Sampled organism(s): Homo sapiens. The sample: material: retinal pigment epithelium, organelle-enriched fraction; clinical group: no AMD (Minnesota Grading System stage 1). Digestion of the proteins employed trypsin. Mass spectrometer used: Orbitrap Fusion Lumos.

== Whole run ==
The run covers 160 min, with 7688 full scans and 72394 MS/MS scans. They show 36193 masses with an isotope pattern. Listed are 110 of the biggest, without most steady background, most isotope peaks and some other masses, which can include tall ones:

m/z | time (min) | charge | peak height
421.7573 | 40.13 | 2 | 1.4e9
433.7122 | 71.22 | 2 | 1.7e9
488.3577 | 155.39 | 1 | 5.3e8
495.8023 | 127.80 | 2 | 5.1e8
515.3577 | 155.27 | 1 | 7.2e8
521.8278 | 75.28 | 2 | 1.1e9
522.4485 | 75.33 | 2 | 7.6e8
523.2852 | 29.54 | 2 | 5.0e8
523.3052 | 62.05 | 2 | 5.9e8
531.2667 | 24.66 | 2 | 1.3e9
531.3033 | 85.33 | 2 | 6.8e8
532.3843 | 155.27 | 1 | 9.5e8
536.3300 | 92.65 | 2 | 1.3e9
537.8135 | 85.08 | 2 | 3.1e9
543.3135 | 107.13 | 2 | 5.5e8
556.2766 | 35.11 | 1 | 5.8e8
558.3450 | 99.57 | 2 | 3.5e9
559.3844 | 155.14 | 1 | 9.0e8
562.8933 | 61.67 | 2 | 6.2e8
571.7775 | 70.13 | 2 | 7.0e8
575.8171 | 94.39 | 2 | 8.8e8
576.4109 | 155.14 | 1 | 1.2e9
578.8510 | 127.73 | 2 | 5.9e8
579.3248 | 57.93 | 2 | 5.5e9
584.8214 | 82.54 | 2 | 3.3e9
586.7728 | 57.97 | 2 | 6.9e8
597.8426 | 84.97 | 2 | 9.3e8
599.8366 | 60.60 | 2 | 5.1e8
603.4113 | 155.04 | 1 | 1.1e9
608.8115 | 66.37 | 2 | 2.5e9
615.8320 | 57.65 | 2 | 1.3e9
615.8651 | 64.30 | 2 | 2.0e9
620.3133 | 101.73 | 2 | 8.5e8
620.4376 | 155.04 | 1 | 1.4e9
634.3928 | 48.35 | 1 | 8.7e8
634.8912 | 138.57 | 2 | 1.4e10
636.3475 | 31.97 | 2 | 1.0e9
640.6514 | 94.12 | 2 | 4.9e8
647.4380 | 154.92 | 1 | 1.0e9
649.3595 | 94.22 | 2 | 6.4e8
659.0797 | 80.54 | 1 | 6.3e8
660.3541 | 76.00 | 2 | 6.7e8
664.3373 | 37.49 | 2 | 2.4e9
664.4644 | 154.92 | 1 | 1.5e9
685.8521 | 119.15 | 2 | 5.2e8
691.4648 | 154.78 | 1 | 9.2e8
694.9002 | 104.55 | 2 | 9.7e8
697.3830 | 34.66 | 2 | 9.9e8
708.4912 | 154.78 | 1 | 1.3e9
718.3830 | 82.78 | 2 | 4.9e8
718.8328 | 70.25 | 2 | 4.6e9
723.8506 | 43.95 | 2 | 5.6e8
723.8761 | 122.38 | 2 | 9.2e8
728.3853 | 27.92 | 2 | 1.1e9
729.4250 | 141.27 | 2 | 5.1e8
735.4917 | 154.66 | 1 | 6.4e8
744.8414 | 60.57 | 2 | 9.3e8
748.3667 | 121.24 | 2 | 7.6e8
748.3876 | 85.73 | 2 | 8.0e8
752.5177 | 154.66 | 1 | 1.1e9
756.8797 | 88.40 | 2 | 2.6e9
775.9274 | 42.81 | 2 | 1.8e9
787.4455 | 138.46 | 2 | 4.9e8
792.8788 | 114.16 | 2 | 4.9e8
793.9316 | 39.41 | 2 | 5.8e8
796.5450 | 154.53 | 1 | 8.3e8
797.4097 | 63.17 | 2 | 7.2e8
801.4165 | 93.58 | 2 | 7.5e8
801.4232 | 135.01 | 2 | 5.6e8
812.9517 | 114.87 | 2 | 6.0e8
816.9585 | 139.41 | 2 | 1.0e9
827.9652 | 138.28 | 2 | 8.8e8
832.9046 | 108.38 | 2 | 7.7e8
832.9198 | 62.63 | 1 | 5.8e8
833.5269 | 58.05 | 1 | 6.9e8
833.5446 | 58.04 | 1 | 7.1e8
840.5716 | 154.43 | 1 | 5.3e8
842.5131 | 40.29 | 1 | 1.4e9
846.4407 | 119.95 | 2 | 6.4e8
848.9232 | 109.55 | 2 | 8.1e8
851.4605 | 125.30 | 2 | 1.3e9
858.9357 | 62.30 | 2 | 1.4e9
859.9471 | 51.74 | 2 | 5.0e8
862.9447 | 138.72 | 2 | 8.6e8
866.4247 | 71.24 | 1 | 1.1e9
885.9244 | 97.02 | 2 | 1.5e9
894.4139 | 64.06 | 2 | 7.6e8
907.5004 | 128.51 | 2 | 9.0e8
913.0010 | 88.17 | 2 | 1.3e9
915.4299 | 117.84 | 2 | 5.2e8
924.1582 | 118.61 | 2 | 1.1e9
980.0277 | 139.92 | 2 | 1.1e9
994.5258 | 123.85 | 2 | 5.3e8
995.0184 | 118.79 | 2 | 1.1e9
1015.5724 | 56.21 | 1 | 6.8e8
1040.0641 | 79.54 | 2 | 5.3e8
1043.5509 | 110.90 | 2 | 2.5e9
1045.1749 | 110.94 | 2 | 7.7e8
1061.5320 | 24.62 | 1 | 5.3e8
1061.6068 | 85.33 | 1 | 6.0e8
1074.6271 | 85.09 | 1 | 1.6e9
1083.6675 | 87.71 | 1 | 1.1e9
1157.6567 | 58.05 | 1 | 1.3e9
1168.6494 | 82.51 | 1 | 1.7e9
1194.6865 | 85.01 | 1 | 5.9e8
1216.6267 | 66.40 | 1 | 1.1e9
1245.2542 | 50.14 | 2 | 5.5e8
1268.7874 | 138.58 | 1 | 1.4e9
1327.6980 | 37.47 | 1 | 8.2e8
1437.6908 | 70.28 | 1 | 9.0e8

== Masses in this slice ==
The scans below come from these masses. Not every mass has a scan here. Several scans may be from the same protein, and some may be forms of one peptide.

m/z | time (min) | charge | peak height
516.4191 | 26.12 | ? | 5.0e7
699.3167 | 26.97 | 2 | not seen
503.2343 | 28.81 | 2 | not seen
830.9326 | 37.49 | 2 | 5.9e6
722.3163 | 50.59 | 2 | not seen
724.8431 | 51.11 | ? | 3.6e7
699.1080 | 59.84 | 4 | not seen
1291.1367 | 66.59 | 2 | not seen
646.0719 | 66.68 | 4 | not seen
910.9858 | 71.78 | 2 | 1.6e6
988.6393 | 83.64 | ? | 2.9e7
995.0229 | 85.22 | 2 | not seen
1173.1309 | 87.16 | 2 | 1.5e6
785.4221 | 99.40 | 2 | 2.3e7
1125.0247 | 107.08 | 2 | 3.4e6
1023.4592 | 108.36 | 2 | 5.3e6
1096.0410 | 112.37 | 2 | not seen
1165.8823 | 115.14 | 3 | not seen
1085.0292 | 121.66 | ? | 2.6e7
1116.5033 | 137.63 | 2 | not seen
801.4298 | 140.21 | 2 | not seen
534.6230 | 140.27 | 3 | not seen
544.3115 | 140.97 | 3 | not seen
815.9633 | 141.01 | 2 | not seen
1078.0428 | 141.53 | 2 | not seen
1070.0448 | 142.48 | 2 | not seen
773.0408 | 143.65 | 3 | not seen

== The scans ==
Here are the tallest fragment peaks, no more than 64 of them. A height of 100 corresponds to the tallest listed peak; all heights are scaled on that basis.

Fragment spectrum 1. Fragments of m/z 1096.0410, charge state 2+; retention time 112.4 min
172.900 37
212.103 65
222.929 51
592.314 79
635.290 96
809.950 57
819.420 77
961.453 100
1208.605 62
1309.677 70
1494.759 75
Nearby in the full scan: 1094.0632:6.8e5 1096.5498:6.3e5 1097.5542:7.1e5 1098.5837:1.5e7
Best candidate: GLVPNTDGQTFEIAISNQMR
Confidence: probable, 90%
Ion assignments:
ion	m/z
int PN	212.103
y5	635.290
y7	819.420
y17++	961.453
y10	1208.605
y11	1309.677
y13	1494.759

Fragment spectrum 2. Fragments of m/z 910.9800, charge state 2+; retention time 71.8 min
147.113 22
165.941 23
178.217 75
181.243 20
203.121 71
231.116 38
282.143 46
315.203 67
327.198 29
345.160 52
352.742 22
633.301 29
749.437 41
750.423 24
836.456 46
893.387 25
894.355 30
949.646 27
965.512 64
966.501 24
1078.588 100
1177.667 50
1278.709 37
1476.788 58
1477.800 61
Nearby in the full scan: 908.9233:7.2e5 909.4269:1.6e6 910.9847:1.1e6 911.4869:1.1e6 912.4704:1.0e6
Best candidate: MVNPTTVLESPHSLPAK
Confidence: secure, 99%
Ion assignments:
ion	m/z
y1	147.113
a2	203.121
b2	231.116
y3	315.203
b3	345.160
y7	749.437
y8	836.456
y9	965.512
y10	1078.588
y11	1177.667
y12	1278.709
y14	1476.788
y14 iso1	1477.800

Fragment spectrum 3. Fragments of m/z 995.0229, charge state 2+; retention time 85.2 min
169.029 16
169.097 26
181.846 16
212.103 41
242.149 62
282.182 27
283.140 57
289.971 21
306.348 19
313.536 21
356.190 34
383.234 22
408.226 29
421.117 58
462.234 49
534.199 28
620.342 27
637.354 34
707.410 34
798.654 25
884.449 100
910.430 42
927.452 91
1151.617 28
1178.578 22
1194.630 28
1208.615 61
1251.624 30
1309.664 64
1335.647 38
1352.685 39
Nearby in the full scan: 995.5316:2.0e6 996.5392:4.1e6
Best candidate: not identified

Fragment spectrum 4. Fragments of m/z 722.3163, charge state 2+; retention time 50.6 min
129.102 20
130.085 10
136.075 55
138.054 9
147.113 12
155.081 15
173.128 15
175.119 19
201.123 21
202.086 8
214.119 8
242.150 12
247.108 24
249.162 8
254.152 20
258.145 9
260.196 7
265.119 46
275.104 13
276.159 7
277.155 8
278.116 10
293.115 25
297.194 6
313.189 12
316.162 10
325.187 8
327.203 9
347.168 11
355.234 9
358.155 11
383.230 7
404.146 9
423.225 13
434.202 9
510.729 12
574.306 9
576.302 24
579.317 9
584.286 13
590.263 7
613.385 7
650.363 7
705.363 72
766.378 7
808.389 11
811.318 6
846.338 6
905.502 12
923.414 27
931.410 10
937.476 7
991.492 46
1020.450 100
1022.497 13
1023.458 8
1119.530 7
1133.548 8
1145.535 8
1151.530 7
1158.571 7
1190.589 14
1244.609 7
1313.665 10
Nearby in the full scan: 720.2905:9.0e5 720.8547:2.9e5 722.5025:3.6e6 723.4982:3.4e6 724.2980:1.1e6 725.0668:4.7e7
Best candidate: EYEVDNDGVFEK
Confidence: secure, 99%
Ion assignments:
ion	m/z
y1-H2O	129.102
y1-NH3	130.085
imm(Y)	136.075
y1	147.113
y2-H2O	258.145
a2	265.119
b2-H2O	275.104
y2	276.159
b2	293.115
b3-H2O	404.146
y3	423.225
y5	579.317
y7	808.389
y8	923.414
y9	1022.497
y10	1151.530

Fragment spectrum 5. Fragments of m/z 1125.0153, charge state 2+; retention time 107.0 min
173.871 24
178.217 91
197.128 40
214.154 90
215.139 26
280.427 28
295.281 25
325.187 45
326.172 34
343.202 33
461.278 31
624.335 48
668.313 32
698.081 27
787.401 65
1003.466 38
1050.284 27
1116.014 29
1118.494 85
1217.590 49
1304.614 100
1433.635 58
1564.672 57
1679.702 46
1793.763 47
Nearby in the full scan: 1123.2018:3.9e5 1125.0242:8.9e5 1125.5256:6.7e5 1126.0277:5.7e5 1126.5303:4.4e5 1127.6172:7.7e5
Best candidate: QITLNDMESVDSEYYNSLK
Confidence: secure, 99%
Ion assignments:
ion	m/z
int IT-H2O	197.128
a2	214.154
int IT	215.139
b3-H2O	325.187
b3-NH3	326.172
b3	343.202
y4	461.278
y5	624.335
b6-NH3	668.313
y6	787.401
y8	1003.466
parent-H2O++	1116.014
y9	1118.494
y10	1217.590
y11	1304.614
y12	1433.635
y13	1564.672
y14	1679.702
y15	1793.763

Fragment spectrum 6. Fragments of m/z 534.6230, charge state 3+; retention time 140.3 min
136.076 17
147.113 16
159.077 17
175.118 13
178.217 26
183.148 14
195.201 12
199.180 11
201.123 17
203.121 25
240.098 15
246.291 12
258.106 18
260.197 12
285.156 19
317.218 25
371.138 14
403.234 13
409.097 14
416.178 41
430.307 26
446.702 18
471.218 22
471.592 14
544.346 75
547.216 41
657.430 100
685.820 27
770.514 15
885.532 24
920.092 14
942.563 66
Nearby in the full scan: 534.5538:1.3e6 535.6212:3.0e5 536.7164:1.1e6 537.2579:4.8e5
Best candidate: SAEQMIGDIINLGLK
Confidence: secure, 99%
Ion assignments:
ion	m/z
y1	147.113
b2	159.077
int EQ-H2O	240.098
int EQ	258.106
y2	260.197
int NLG	285.156
y3	317.218
b4	416.178
y4	430.307
y5	544.346
b5	547.216
y6	657.430
y7	770.514
y9	942.563

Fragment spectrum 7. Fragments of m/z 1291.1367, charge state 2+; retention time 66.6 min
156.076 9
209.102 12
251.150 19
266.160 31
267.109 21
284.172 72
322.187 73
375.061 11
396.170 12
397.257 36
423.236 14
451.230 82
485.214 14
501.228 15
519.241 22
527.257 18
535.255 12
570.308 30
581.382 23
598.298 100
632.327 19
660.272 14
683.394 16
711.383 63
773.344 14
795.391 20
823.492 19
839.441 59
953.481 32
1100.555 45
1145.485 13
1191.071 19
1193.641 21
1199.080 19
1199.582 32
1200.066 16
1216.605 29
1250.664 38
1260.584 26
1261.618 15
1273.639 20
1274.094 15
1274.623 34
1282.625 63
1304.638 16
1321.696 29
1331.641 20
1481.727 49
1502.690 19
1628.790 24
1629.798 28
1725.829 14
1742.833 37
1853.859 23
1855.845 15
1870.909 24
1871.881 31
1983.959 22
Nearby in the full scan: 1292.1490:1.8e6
Best candidate: LAHEFLQNFC[+57.0215]AGNQQNQALLHK
Confidence: secure, 99%
Ion assignments:
ion	m/z
int AH	209.102
int LH	251.150
y2-H2O	266.160
int HE	267.109
y2	284.172
b3	322.187
y3	397.257
a4	423.236
b4	451.230
int AHEF	485.214
a5	570.308
y5	581.382
b5	598.298
b6	711.383
b7	839.441
b8	953.481
b9	1100.555
y10	1193.641
y20++	1199.080
y20++ iso1	1199.582
y11	1250.664
b10	1260.584
parent-NH3++	1282.625
y12	1321.696
y13	1481.727
b13	1502.690
y14	1628.790
y14 iso1	1629.798
y15-NH3	1725.829
y15	1742.833
y16-NH3	1853.859
y16	1870.909
y17	1983.959

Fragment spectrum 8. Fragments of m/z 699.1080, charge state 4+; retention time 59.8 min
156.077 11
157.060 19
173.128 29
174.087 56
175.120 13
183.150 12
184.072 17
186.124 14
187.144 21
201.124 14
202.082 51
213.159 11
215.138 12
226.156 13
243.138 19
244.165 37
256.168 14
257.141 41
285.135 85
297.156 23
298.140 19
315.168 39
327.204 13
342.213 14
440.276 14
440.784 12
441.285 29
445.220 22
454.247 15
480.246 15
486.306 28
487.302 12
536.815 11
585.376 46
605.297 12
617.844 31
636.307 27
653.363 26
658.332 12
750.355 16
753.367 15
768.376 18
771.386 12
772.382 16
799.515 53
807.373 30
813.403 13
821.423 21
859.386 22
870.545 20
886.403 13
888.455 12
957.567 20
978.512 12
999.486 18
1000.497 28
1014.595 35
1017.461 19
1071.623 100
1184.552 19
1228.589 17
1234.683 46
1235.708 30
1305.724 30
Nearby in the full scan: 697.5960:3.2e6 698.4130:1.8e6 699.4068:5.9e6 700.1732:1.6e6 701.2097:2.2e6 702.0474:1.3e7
Best candidate: NSLEEFRPEASARAYGGSATIVNKPK at M+1
Confidence: probable, 85%
Other possibilities: anything else [outside chance, 15%]
Ion assignments:
ion	m/z
int SL-CO	173.128
a2	174.087
b2-H2O	184.072
int TI-CO	187.144
int SL	201.124
b2	202.082
int IV	213.159
int TI	215.138
y2-H2O	226.156
y2	244.165
b3-H2O	297.156
b3-NH3	298.140
b3	315.168
int IVN	327.204
int VNK	342.213
y4	486.306
y5	585.376
y12++	617.844
y13++	653.363
y7	799.515
b7-NH3	859.386
y8	870.545
y9	957.567
y10	1014.595
y11	1071.623
y12	1234.683
y13	1305.724

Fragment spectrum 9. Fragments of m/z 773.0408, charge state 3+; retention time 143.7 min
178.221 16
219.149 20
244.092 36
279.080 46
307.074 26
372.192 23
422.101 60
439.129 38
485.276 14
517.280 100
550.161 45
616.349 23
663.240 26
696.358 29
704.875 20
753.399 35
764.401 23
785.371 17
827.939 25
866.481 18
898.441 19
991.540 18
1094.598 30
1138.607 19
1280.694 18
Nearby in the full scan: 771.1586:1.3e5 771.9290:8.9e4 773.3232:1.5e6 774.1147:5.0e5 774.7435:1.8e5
Best candidate: C[+39.9949]YDQLFVQWDLLHVPC[+57.0215]LK
Confidence: favoured, 75%
Other possibilities: anything else [outside chance, 25%]
Ion assignments:
ion	m/z
int DQ	244.092
a2	279.080
b2	307.074
b3	422.101
y4	517.280
b4	550.161
y5	616.349
b5	663.240
y11-NH3++	696.358
y11++	704.875
y6	753.399
y13++	827.939
y7	866.481
y9	1094.598
y10	1280.694

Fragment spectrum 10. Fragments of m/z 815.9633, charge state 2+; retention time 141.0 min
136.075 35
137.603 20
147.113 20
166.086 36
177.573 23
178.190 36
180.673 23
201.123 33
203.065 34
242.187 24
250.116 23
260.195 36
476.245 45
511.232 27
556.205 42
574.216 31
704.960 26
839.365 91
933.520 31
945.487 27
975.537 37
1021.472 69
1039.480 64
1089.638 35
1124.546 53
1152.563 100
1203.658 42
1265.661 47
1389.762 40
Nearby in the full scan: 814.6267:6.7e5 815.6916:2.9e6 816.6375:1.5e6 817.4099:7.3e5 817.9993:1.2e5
Best candidate: KLWDISEVMVGLLK
Confidence: probable, 90%
Ion assignments:
ion	m/z
y1	147.113
b2	242.187
y2	260.195
y9	975.537
y11	1203.658
y12	1389.762

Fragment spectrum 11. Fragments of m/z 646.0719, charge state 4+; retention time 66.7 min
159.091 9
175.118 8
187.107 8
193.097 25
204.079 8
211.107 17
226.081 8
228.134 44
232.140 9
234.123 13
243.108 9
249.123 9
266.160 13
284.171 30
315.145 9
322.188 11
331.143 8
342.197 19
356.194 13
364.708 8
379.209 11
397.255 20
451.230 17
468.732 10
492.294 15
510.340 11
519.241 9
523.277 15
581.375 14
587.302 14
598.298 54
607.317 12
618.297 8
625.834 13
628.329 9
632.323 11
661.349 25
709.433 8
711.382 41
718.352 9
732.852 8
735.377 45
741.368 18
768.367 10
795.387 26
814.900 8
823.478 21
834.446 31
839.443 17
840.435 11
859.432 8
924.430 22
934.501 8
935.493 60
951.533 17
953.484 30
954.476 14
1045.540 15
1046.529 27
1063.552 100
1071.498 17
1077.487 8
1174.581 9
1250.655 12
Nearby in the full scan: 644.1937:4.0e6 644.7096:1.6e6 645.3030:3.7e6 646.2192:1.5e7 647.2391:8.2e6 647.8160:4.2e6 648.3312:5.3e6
Same neutral mass as scan 7, at another charge and at about the same time. The peaks in common include that scan's b5, b6, b7, b8, y2, y3, y5 and y11.
Best candidate: LAHEFLQNFC[+57.0215]AGNQQNQALLHK
Confidence: secure, 99%
Ion assignments:
ion	m/z
int AGN	243.108
y2-H2O	266.160
y2	284.171
b3	322.188
b6++	356.194
y3	397.255
b4	451.230
b8-NH3++	468.732
y4	510.340
y5	581.375
b5	598.298
y11++	625.834
y12++	661.349
y6	709.433
b6	711.382
y13-NH3++	732.852
y13++	741.368
y14++	814.900
y7	823.478
b7	839.443
y8-NH3	934.501
y8	951.533
b8	953.484
y11	1250.655
Likely also present: VQQTVQDLFGR [z=2] - y1 175.118, b2 228.134, y2 232.140, y3 379.209, y4 492.294, y5 607.317, y6 735.377, y7 834.446, y8 935.493, y9 1063.552

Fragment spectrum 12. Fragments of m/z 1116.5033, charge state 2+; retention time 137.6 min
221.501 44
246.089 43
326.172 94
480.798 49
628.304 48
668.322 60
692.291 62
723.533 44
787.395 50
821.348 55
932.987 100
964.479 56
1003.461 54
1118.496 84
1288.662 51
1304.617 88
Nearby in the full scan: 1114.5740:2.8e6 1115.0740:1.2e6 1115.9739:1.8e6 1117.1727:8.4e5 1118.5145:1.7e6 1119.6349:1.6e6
Against scan 5, the neutral mass is about 17.02 Da lighter. Shared peaks include that scan's y6, y8, y9 and y11. Shifted by that mass: that scan's b3 to 326.172.
Best candidate: [-17.0265]-QITLNDMESVDSEYYNSLK
Confidence: probable, 90%
Ion assignments:
ion	m/z
b3	326.172
b6	668.322
y6	787.395
y8	1003.461
y9	1118.496
y11	1304.617

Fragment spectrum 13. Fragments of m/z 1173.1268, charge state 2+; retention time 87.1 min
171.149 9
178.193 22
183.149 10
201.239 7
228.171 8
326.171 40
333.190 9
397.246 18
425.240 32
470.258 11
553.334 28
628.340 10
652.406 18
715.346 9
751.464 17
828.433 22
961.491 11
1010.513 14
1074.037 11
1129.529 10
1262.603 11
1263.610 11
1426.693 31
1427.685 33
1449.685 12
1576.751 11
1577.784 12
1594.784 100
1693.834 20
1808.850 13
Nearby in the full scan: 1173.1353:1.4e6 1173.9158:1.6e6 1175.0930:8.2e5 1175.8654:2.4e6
Best candidate: VVKPLDVPAPSLEGDLGSTHWK
Confidence: probable, 90%
Ion assignments:
ion	m/z
a2	171.149
int VK	228.171
int PLD	326.171
y2	333.190
int PLDV	425.240
y3	470.258
b6	652.406
y6	715.346
b7	751.464
y7	828.433
y18++	961.491
y10	1129.529
y13	1426.693
y13 iso1	1427.685
y15-H2O	1576.751
y15-NH3	1577.784
y15	1594.784
y16	1693.834
y17	1808.850

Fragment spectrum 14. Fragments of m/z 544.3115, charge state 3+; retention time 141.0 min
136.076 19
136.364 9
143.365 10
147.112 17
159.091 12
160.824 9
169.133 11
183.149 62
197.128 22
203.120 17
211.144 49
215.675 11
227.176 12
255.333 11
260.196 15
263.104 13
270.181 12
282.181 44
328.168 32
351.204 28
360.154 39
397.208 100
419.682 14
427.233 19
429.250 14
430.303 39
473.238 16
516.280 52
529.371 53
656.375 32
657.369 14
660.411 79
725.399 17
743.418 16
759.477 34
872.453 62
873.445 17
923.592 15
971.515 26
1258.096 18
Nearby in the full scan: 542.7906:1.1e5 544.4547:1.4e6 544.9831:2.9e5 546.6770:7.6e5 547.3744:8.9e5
Best candidate: KLWDISEVMVGLLK
Confidence: secure, 99%
Ion assignments:
ion	m/z
y1	147.112
imm(W)	159.091
y2	260.196
int VGL	270.181
y4	430.303
y5	529.371
b5	656.375
y6	660.411
b6-H2O	725.399
b6	743.418
y7	759.477
b7	872.453
b8	971.515

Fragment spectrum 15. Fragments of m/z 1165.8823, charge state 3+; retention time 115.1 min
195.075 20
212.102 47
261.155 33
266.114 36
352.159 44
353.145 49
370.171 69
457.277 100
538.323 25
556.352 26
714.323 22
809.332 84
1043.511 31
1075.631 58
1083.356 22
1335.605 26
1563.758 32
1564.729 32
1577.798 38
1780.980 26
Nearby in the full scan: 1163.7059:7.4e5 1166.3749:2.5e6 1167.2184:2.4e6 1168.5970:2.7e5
Best candidate: unidentified

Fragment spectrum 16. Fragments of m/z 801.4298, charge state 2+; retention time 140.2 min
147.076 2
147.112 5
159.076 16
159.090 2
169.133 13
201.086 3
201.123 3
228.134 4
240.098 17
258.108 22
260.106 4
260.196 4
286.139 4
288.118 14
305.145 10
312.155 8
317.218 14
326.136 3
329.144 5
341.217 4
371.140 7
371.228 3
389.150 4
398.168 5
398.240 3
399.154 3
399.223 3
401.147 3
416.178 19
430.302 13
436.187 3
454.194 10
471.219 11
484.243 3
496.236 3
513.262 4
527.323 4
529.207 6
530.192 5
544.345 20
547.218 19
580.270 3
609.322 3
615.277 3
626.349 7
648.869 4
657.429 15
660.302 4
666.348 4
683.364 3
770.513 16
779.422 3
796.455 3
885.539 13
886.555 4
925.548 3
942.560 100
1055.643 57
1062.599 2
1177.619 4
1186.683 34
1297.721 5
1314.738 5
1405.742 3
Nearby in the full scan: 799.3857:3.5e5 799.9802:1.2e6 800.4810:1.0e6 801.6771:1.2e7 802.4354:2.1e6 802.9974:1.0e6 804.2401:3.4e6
The same neutral mass as scan 6, at another charge and at about the same time. The peaks in common include that scan's y1, y2, y3, y4, y5, y6, y7 and y9.
Best candidate: SAEQMIGDIINLGLK
Confidence: secure, 99%
Ion assignments:
ion	m/z
y1	147.112
b2	159.076
int AE	201.086
int IN	228.134
int EQ-H2O	240.098
int EQ	258.108
int QM	260.106
y2	260.196
int IGD	286.139
b3	288.118
y3	317.218
int AEQ	329.144
int IIN	341.217
int EQM-H2O	371.140
int EQM	389.150
b4-H2O	398.168
int INLG	398.240
b4-NH3	399.154
int IGDI	399.223
b4	416.178
y4	430.302
y5-NH3	527.323
b5-H2O	529.207
b5-NH3	530.192
y5	544.345
b5	547.218
y12-H2O++	648.869
y6	657.429
b6	660.302
y7	770.513
y8	885.539
y9	942.560
y10	1055.643
y11	1186.683
y12-NH3	1297.721
y12	1314.738

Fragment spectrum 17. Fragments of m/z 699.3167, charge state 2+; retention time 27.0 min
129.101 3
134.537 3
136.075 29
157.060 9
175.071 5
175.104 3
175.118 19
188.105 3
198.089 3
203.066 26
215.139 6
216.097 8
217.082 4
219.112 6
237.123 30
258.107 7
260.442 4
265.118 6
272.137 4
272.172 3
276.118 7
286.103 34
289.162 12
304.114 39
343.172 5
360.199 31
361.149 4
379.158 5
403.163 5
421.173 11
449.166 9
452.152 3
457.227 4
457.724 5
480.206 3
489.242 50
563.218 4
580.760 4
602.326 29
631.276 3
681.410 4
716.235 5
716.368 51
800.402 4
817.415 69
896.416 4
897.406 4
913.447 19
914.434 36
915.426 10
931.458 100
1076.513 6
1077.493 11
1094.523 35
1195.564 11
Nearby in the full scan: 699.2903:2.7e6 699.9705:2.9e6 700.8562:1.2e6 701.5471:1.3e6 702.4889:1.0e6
Best candidate: SDTYNTNIEANR
Confidence: secure, 99%
Ion assignments:
ion	m/z
imm(Y)	136.075
a2	175.071
y1	175.118
int NT-CO	188.105
int NT-H2O	198.089
b2	203.066
int NT	216.097
int DT	217.082
int TY-CO	237.123
int TY	265.118
y2-NH3	272.137
a3	276.118
b3-H2O	286.103
y2	289.162
b3	304.114
y3-NH3	343.172
y3	360.199
int TYN-H2O	361.149
int TYN	379.158
b4-H2O	449.166
y8-H2O++	457.227
y8-NH3++	457.724
int TYNT	480.206
y4	489.242
y5	602.326
y6	716.368
y7	817.415
y8-H2O	913.447
y8-NH3	914.434
y8	931.458
y9-H2O	1076.513
y9-NH3	1077.493
y9	1094.523
y10	1195.564

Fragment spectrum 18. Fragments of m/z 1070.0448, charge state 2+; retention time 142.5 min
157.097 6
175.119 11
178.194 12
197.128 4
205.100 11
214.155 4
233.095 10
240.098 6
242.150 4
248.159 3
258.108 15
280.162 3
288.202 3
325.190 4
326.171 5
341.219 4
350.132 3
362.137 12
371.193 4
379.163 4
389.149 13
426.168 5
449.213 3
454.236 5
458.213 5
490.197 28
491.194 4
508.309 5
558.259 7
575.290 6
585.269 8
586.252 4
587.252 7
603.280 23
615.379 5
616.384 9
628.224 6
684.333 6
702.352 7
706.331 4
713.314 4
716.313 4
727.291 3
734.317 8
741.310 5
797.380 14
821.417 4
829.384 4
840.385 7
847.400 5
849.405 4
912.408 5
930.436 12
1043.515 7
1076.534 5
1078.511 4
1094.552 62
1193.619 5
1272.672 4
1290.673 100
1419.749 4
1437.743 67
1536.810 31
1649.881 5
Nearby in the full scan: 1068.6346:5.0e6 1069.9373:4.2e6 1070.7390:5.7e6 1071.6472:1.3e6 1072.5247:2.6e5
Best candidate: TMEQIVFPVPSIC[+57.0215]EFLTK
Confidence: secure, 99%
Ion assignments:
ion	m/z
int PV	197.128
a2	205.100
int QI-CO	214.155
b2	233.095
int EQ-H2O	240.098
int QI	242.150
y2	248.159
int EQ	258.108
int QIV	341.219
b3	362.137
int EQI	371.193
int MEQ	389.149
b4	490.197
y4	508.309
b5-H2O	585.269
b5-NH3	586.252
int PSIC[+57.0215]E	587.252
b5	603.280
b6-H2O	684.333
b6	702.352
int PSIC[+57.0215]EF	734.317
y6	797.380
y9-H2O	1076.534
y9	1094.552
y10	1193.619
y11-H2O	1272.672
y11	1290.673
y12	1437.743
y13	1536.810
y14	1649.881

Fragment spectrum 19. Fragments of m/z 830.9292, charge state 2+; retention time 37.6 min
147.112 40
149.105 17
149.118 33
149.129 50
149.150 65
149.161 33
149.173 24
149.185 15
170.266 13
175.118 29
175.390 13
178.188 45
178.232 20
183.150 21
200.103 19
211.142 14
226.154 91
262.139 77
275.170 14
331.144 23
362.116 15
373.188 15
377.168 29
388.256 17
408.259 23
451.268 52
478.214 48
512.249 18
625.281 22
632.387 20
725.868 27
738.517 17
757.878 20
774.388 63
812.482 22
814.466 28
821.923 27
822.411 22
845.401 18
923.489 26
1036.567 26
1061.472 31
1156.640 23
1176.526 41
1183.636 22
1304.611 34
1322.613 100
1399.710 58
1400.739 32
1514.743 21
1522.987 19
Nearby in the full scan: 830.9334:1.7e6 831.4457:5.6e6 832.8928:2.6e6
Best candidate: LPKPSRDELFTDDK
Confidence: secure, 99%
Ion assignments:
ion	m/z
y1	147.112
a2	183.150
b2	211.142
int PK	226.154
y2	262.139
y3	377.168
y4	478.214
y5	625.281
y12++	725.868
b13++	757.878
y13++	774.388
parent-H2O++	821.923
parent-NH3++	822.411
b8	923.489
b9	1036.567
b10	1183.636
y11-H2O	1304.611
y11	1322.613
b12	1399.710
b13	1514.743

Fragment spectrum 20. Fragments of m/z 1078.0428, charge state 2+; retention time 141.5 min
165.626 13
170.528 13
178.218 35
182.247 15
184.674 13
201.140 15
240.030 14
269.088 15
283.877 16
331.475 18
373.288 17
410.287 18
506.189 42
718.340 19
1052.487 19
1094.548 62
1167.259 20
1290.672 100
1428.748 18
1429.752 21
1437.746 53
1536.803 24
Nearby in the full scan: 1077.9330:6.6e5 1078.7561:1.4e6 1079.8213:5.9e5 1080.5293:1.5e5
Against scan 18, the neutral mass is about 16.00 Da heavier. The peaks in common include that scan's y9, y11, y12 and y13. Moved by the same mass: scan 18's b4 to 506.189, b6 to 718.340.
Best candidate: TM[+15.9949]EQIVFPVPSIC[+57.0215]EFLTK
Confidence: probable, 90%
Ion assignments:
ion	m/z
b4	506.189
b6	718.340
y9	1094.548
y11	1290.672
y12	1437.746
y13	1536.803

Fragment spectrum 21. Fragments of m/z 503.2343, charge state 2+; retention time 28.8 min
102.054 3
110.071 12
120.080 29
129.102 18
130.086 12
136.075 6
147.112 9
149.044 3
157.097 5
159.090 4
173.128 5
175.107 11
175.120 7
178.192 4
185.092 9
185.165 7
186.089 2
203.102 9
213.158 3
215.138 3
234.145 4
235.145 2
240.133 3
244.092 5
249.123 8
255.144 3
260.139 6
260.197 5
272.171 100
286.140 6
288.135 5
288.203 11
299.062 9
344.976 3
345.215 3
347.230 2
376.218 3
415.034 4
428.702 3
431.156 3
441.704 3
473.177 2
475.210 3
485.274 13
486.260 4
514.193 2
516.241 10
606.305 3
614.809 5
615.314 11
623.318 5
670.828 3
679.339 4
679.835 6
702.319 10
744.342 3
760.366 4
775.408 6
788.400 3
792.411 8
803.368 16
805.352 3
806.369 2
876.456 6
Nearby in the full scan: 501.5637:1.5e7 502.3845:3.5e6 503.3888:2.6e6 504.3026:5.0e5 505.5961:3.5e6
Best candidate: TTTWEDPR
Confidence: secure, 99%
Ion assignments:
ion	m/z
imm(E)	102.054
imm(W)	159.090
a2	175.107
y1	175.120
b2-H2O	185.092
b2	203.102
y2-NH3	255.144
y2	272.171
b3-H2O	286.140
int WED	431.156
y4	516.241
y5	702.319
y6	803.368

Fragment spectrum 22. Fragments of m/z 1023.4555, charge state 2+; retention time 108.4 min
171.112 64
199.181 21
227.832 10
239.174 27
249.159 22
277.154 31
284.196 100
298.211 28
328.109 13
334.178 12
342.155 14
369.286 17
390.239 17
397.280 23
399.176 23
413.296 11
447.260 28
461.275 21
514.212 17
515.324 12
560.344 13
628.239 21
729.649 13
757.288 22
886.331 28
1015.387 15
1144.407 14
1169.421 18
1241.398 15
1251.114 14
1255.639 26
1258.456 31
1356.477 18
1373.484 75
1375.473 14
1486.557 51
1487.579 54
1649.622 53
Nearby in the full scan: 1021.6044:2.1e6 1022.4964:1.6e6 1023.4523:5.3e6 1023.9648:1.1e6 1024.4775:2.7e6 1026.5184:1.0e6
Best candidate: VALLYLDNEEEENDGHW
Confidence: secure, 99%
Ion assignments:
ion	m/z
b2	171.112
int LY-CO	249.159
int LY	277.154
b3	284.196
int ALL	298.211
y2	342.155
a4	369.286
int LLY	390.239
b4	397.280
y3	399.176
int ALLY	461.275
b5	560.344
y5	628.239
y6	757.288
y7	886.331
y9	1144.407
y10	1258.456
y11	1373.484
y12	1486.557
y13	1649.622

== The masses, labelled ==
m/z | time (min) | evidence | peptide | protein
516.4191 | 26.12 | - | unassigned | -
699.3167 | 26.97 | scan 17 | SDTYNTNIEANR | BCO1
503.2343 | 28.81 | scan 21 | TTTWEDPR | NEDD4L (or a close relative)
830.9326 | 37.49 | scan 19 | LPKPSRDELFTDDK | CPT2
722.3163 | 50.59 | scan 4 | EYEVDNDGVFEK | CCPG1
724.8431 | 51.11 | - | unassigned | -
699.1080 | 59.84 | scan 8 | NSLEEFRPEASARAYGGSATIVNKPK at M+1 | TMCC3
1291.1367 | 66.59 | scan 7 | LAHEFLQNFC[+57.0215]AGNQQNQALLHK | ITPR1
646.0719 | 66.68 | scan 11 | LAHEFLQNFC[+57.0215]AGNQQNQALLHK | ITPR1
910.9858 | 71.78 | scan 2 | MVNPTTVLESPHSLPAK | HUWE1
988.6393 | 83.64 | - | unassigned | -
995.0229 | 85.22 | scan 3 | unassigned | -
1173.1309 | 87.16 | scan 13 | VVKPLDVPAPSLEGDLGSTHWK | SYNM
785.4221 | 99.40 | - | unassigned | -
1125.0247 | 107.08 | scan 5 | QITLNDMESVDSEYYNSLK | NEDD4L
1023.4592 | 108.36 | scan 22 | VALLYLDNEEEENDGHW | SYNM
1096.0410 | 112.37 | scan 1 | GLVPNTDGQTFEIAISNQMR | TMEM67
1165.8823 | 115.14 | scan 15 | unassigned | -
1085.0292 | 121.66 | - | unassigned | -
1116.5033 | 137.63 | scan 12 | [-17.0265]-QITLNDMESVDSEYYNSLK | NEDD4L
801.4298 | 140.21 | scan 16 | SAEQMIGDIINLGLK | SYNM
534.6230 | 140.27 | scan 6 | SAEQMIGDIINLGLK | SYNM
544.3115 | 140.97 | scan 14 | KLWDISEVMVGLLK | RDH14
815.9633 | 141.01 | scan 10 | KLWDISEVMVGLLK | RDH14
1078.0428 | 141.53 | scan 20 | TM[+15.9949]EQIVFPVPSIC[+57.0215]EFLTK | ITPR1
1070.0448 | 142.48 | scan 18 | TMEQIVFPVPSIC[+57.0215]EFLTK | ITPR1
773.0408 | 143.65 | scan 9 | C[+39.9949]YDQLFVQWDLLHVPC[+57.0215]LK (uncertain) | MPDU1, if the peptide is right

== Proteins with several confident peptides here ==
- Scans 5, 12 and 21: 2 peptides of E3 ubiquitin-protein ligase NEDD4-like (NEDD4L, Q96PU5). These scans cover residues 522-529 and 743-761 of its 975 residues. 1 of the peptides could also come from a close relative.
- Scans 6, 13, 16 and 22: 3 peptides of Synemin (SYNM, O15061). These scans cover residues 721-735, 887-908 and 1548-1564 of its 1565 residues.
- Scans 7, 11, 18 and 20: 2 peptides of Inositol 1,4,5-trisphosphate-gated calcium channel ITPR1 (ITPR1, Q14643). These scans cover residues 1246-1267 and 2212-2229 of its 2758 residues.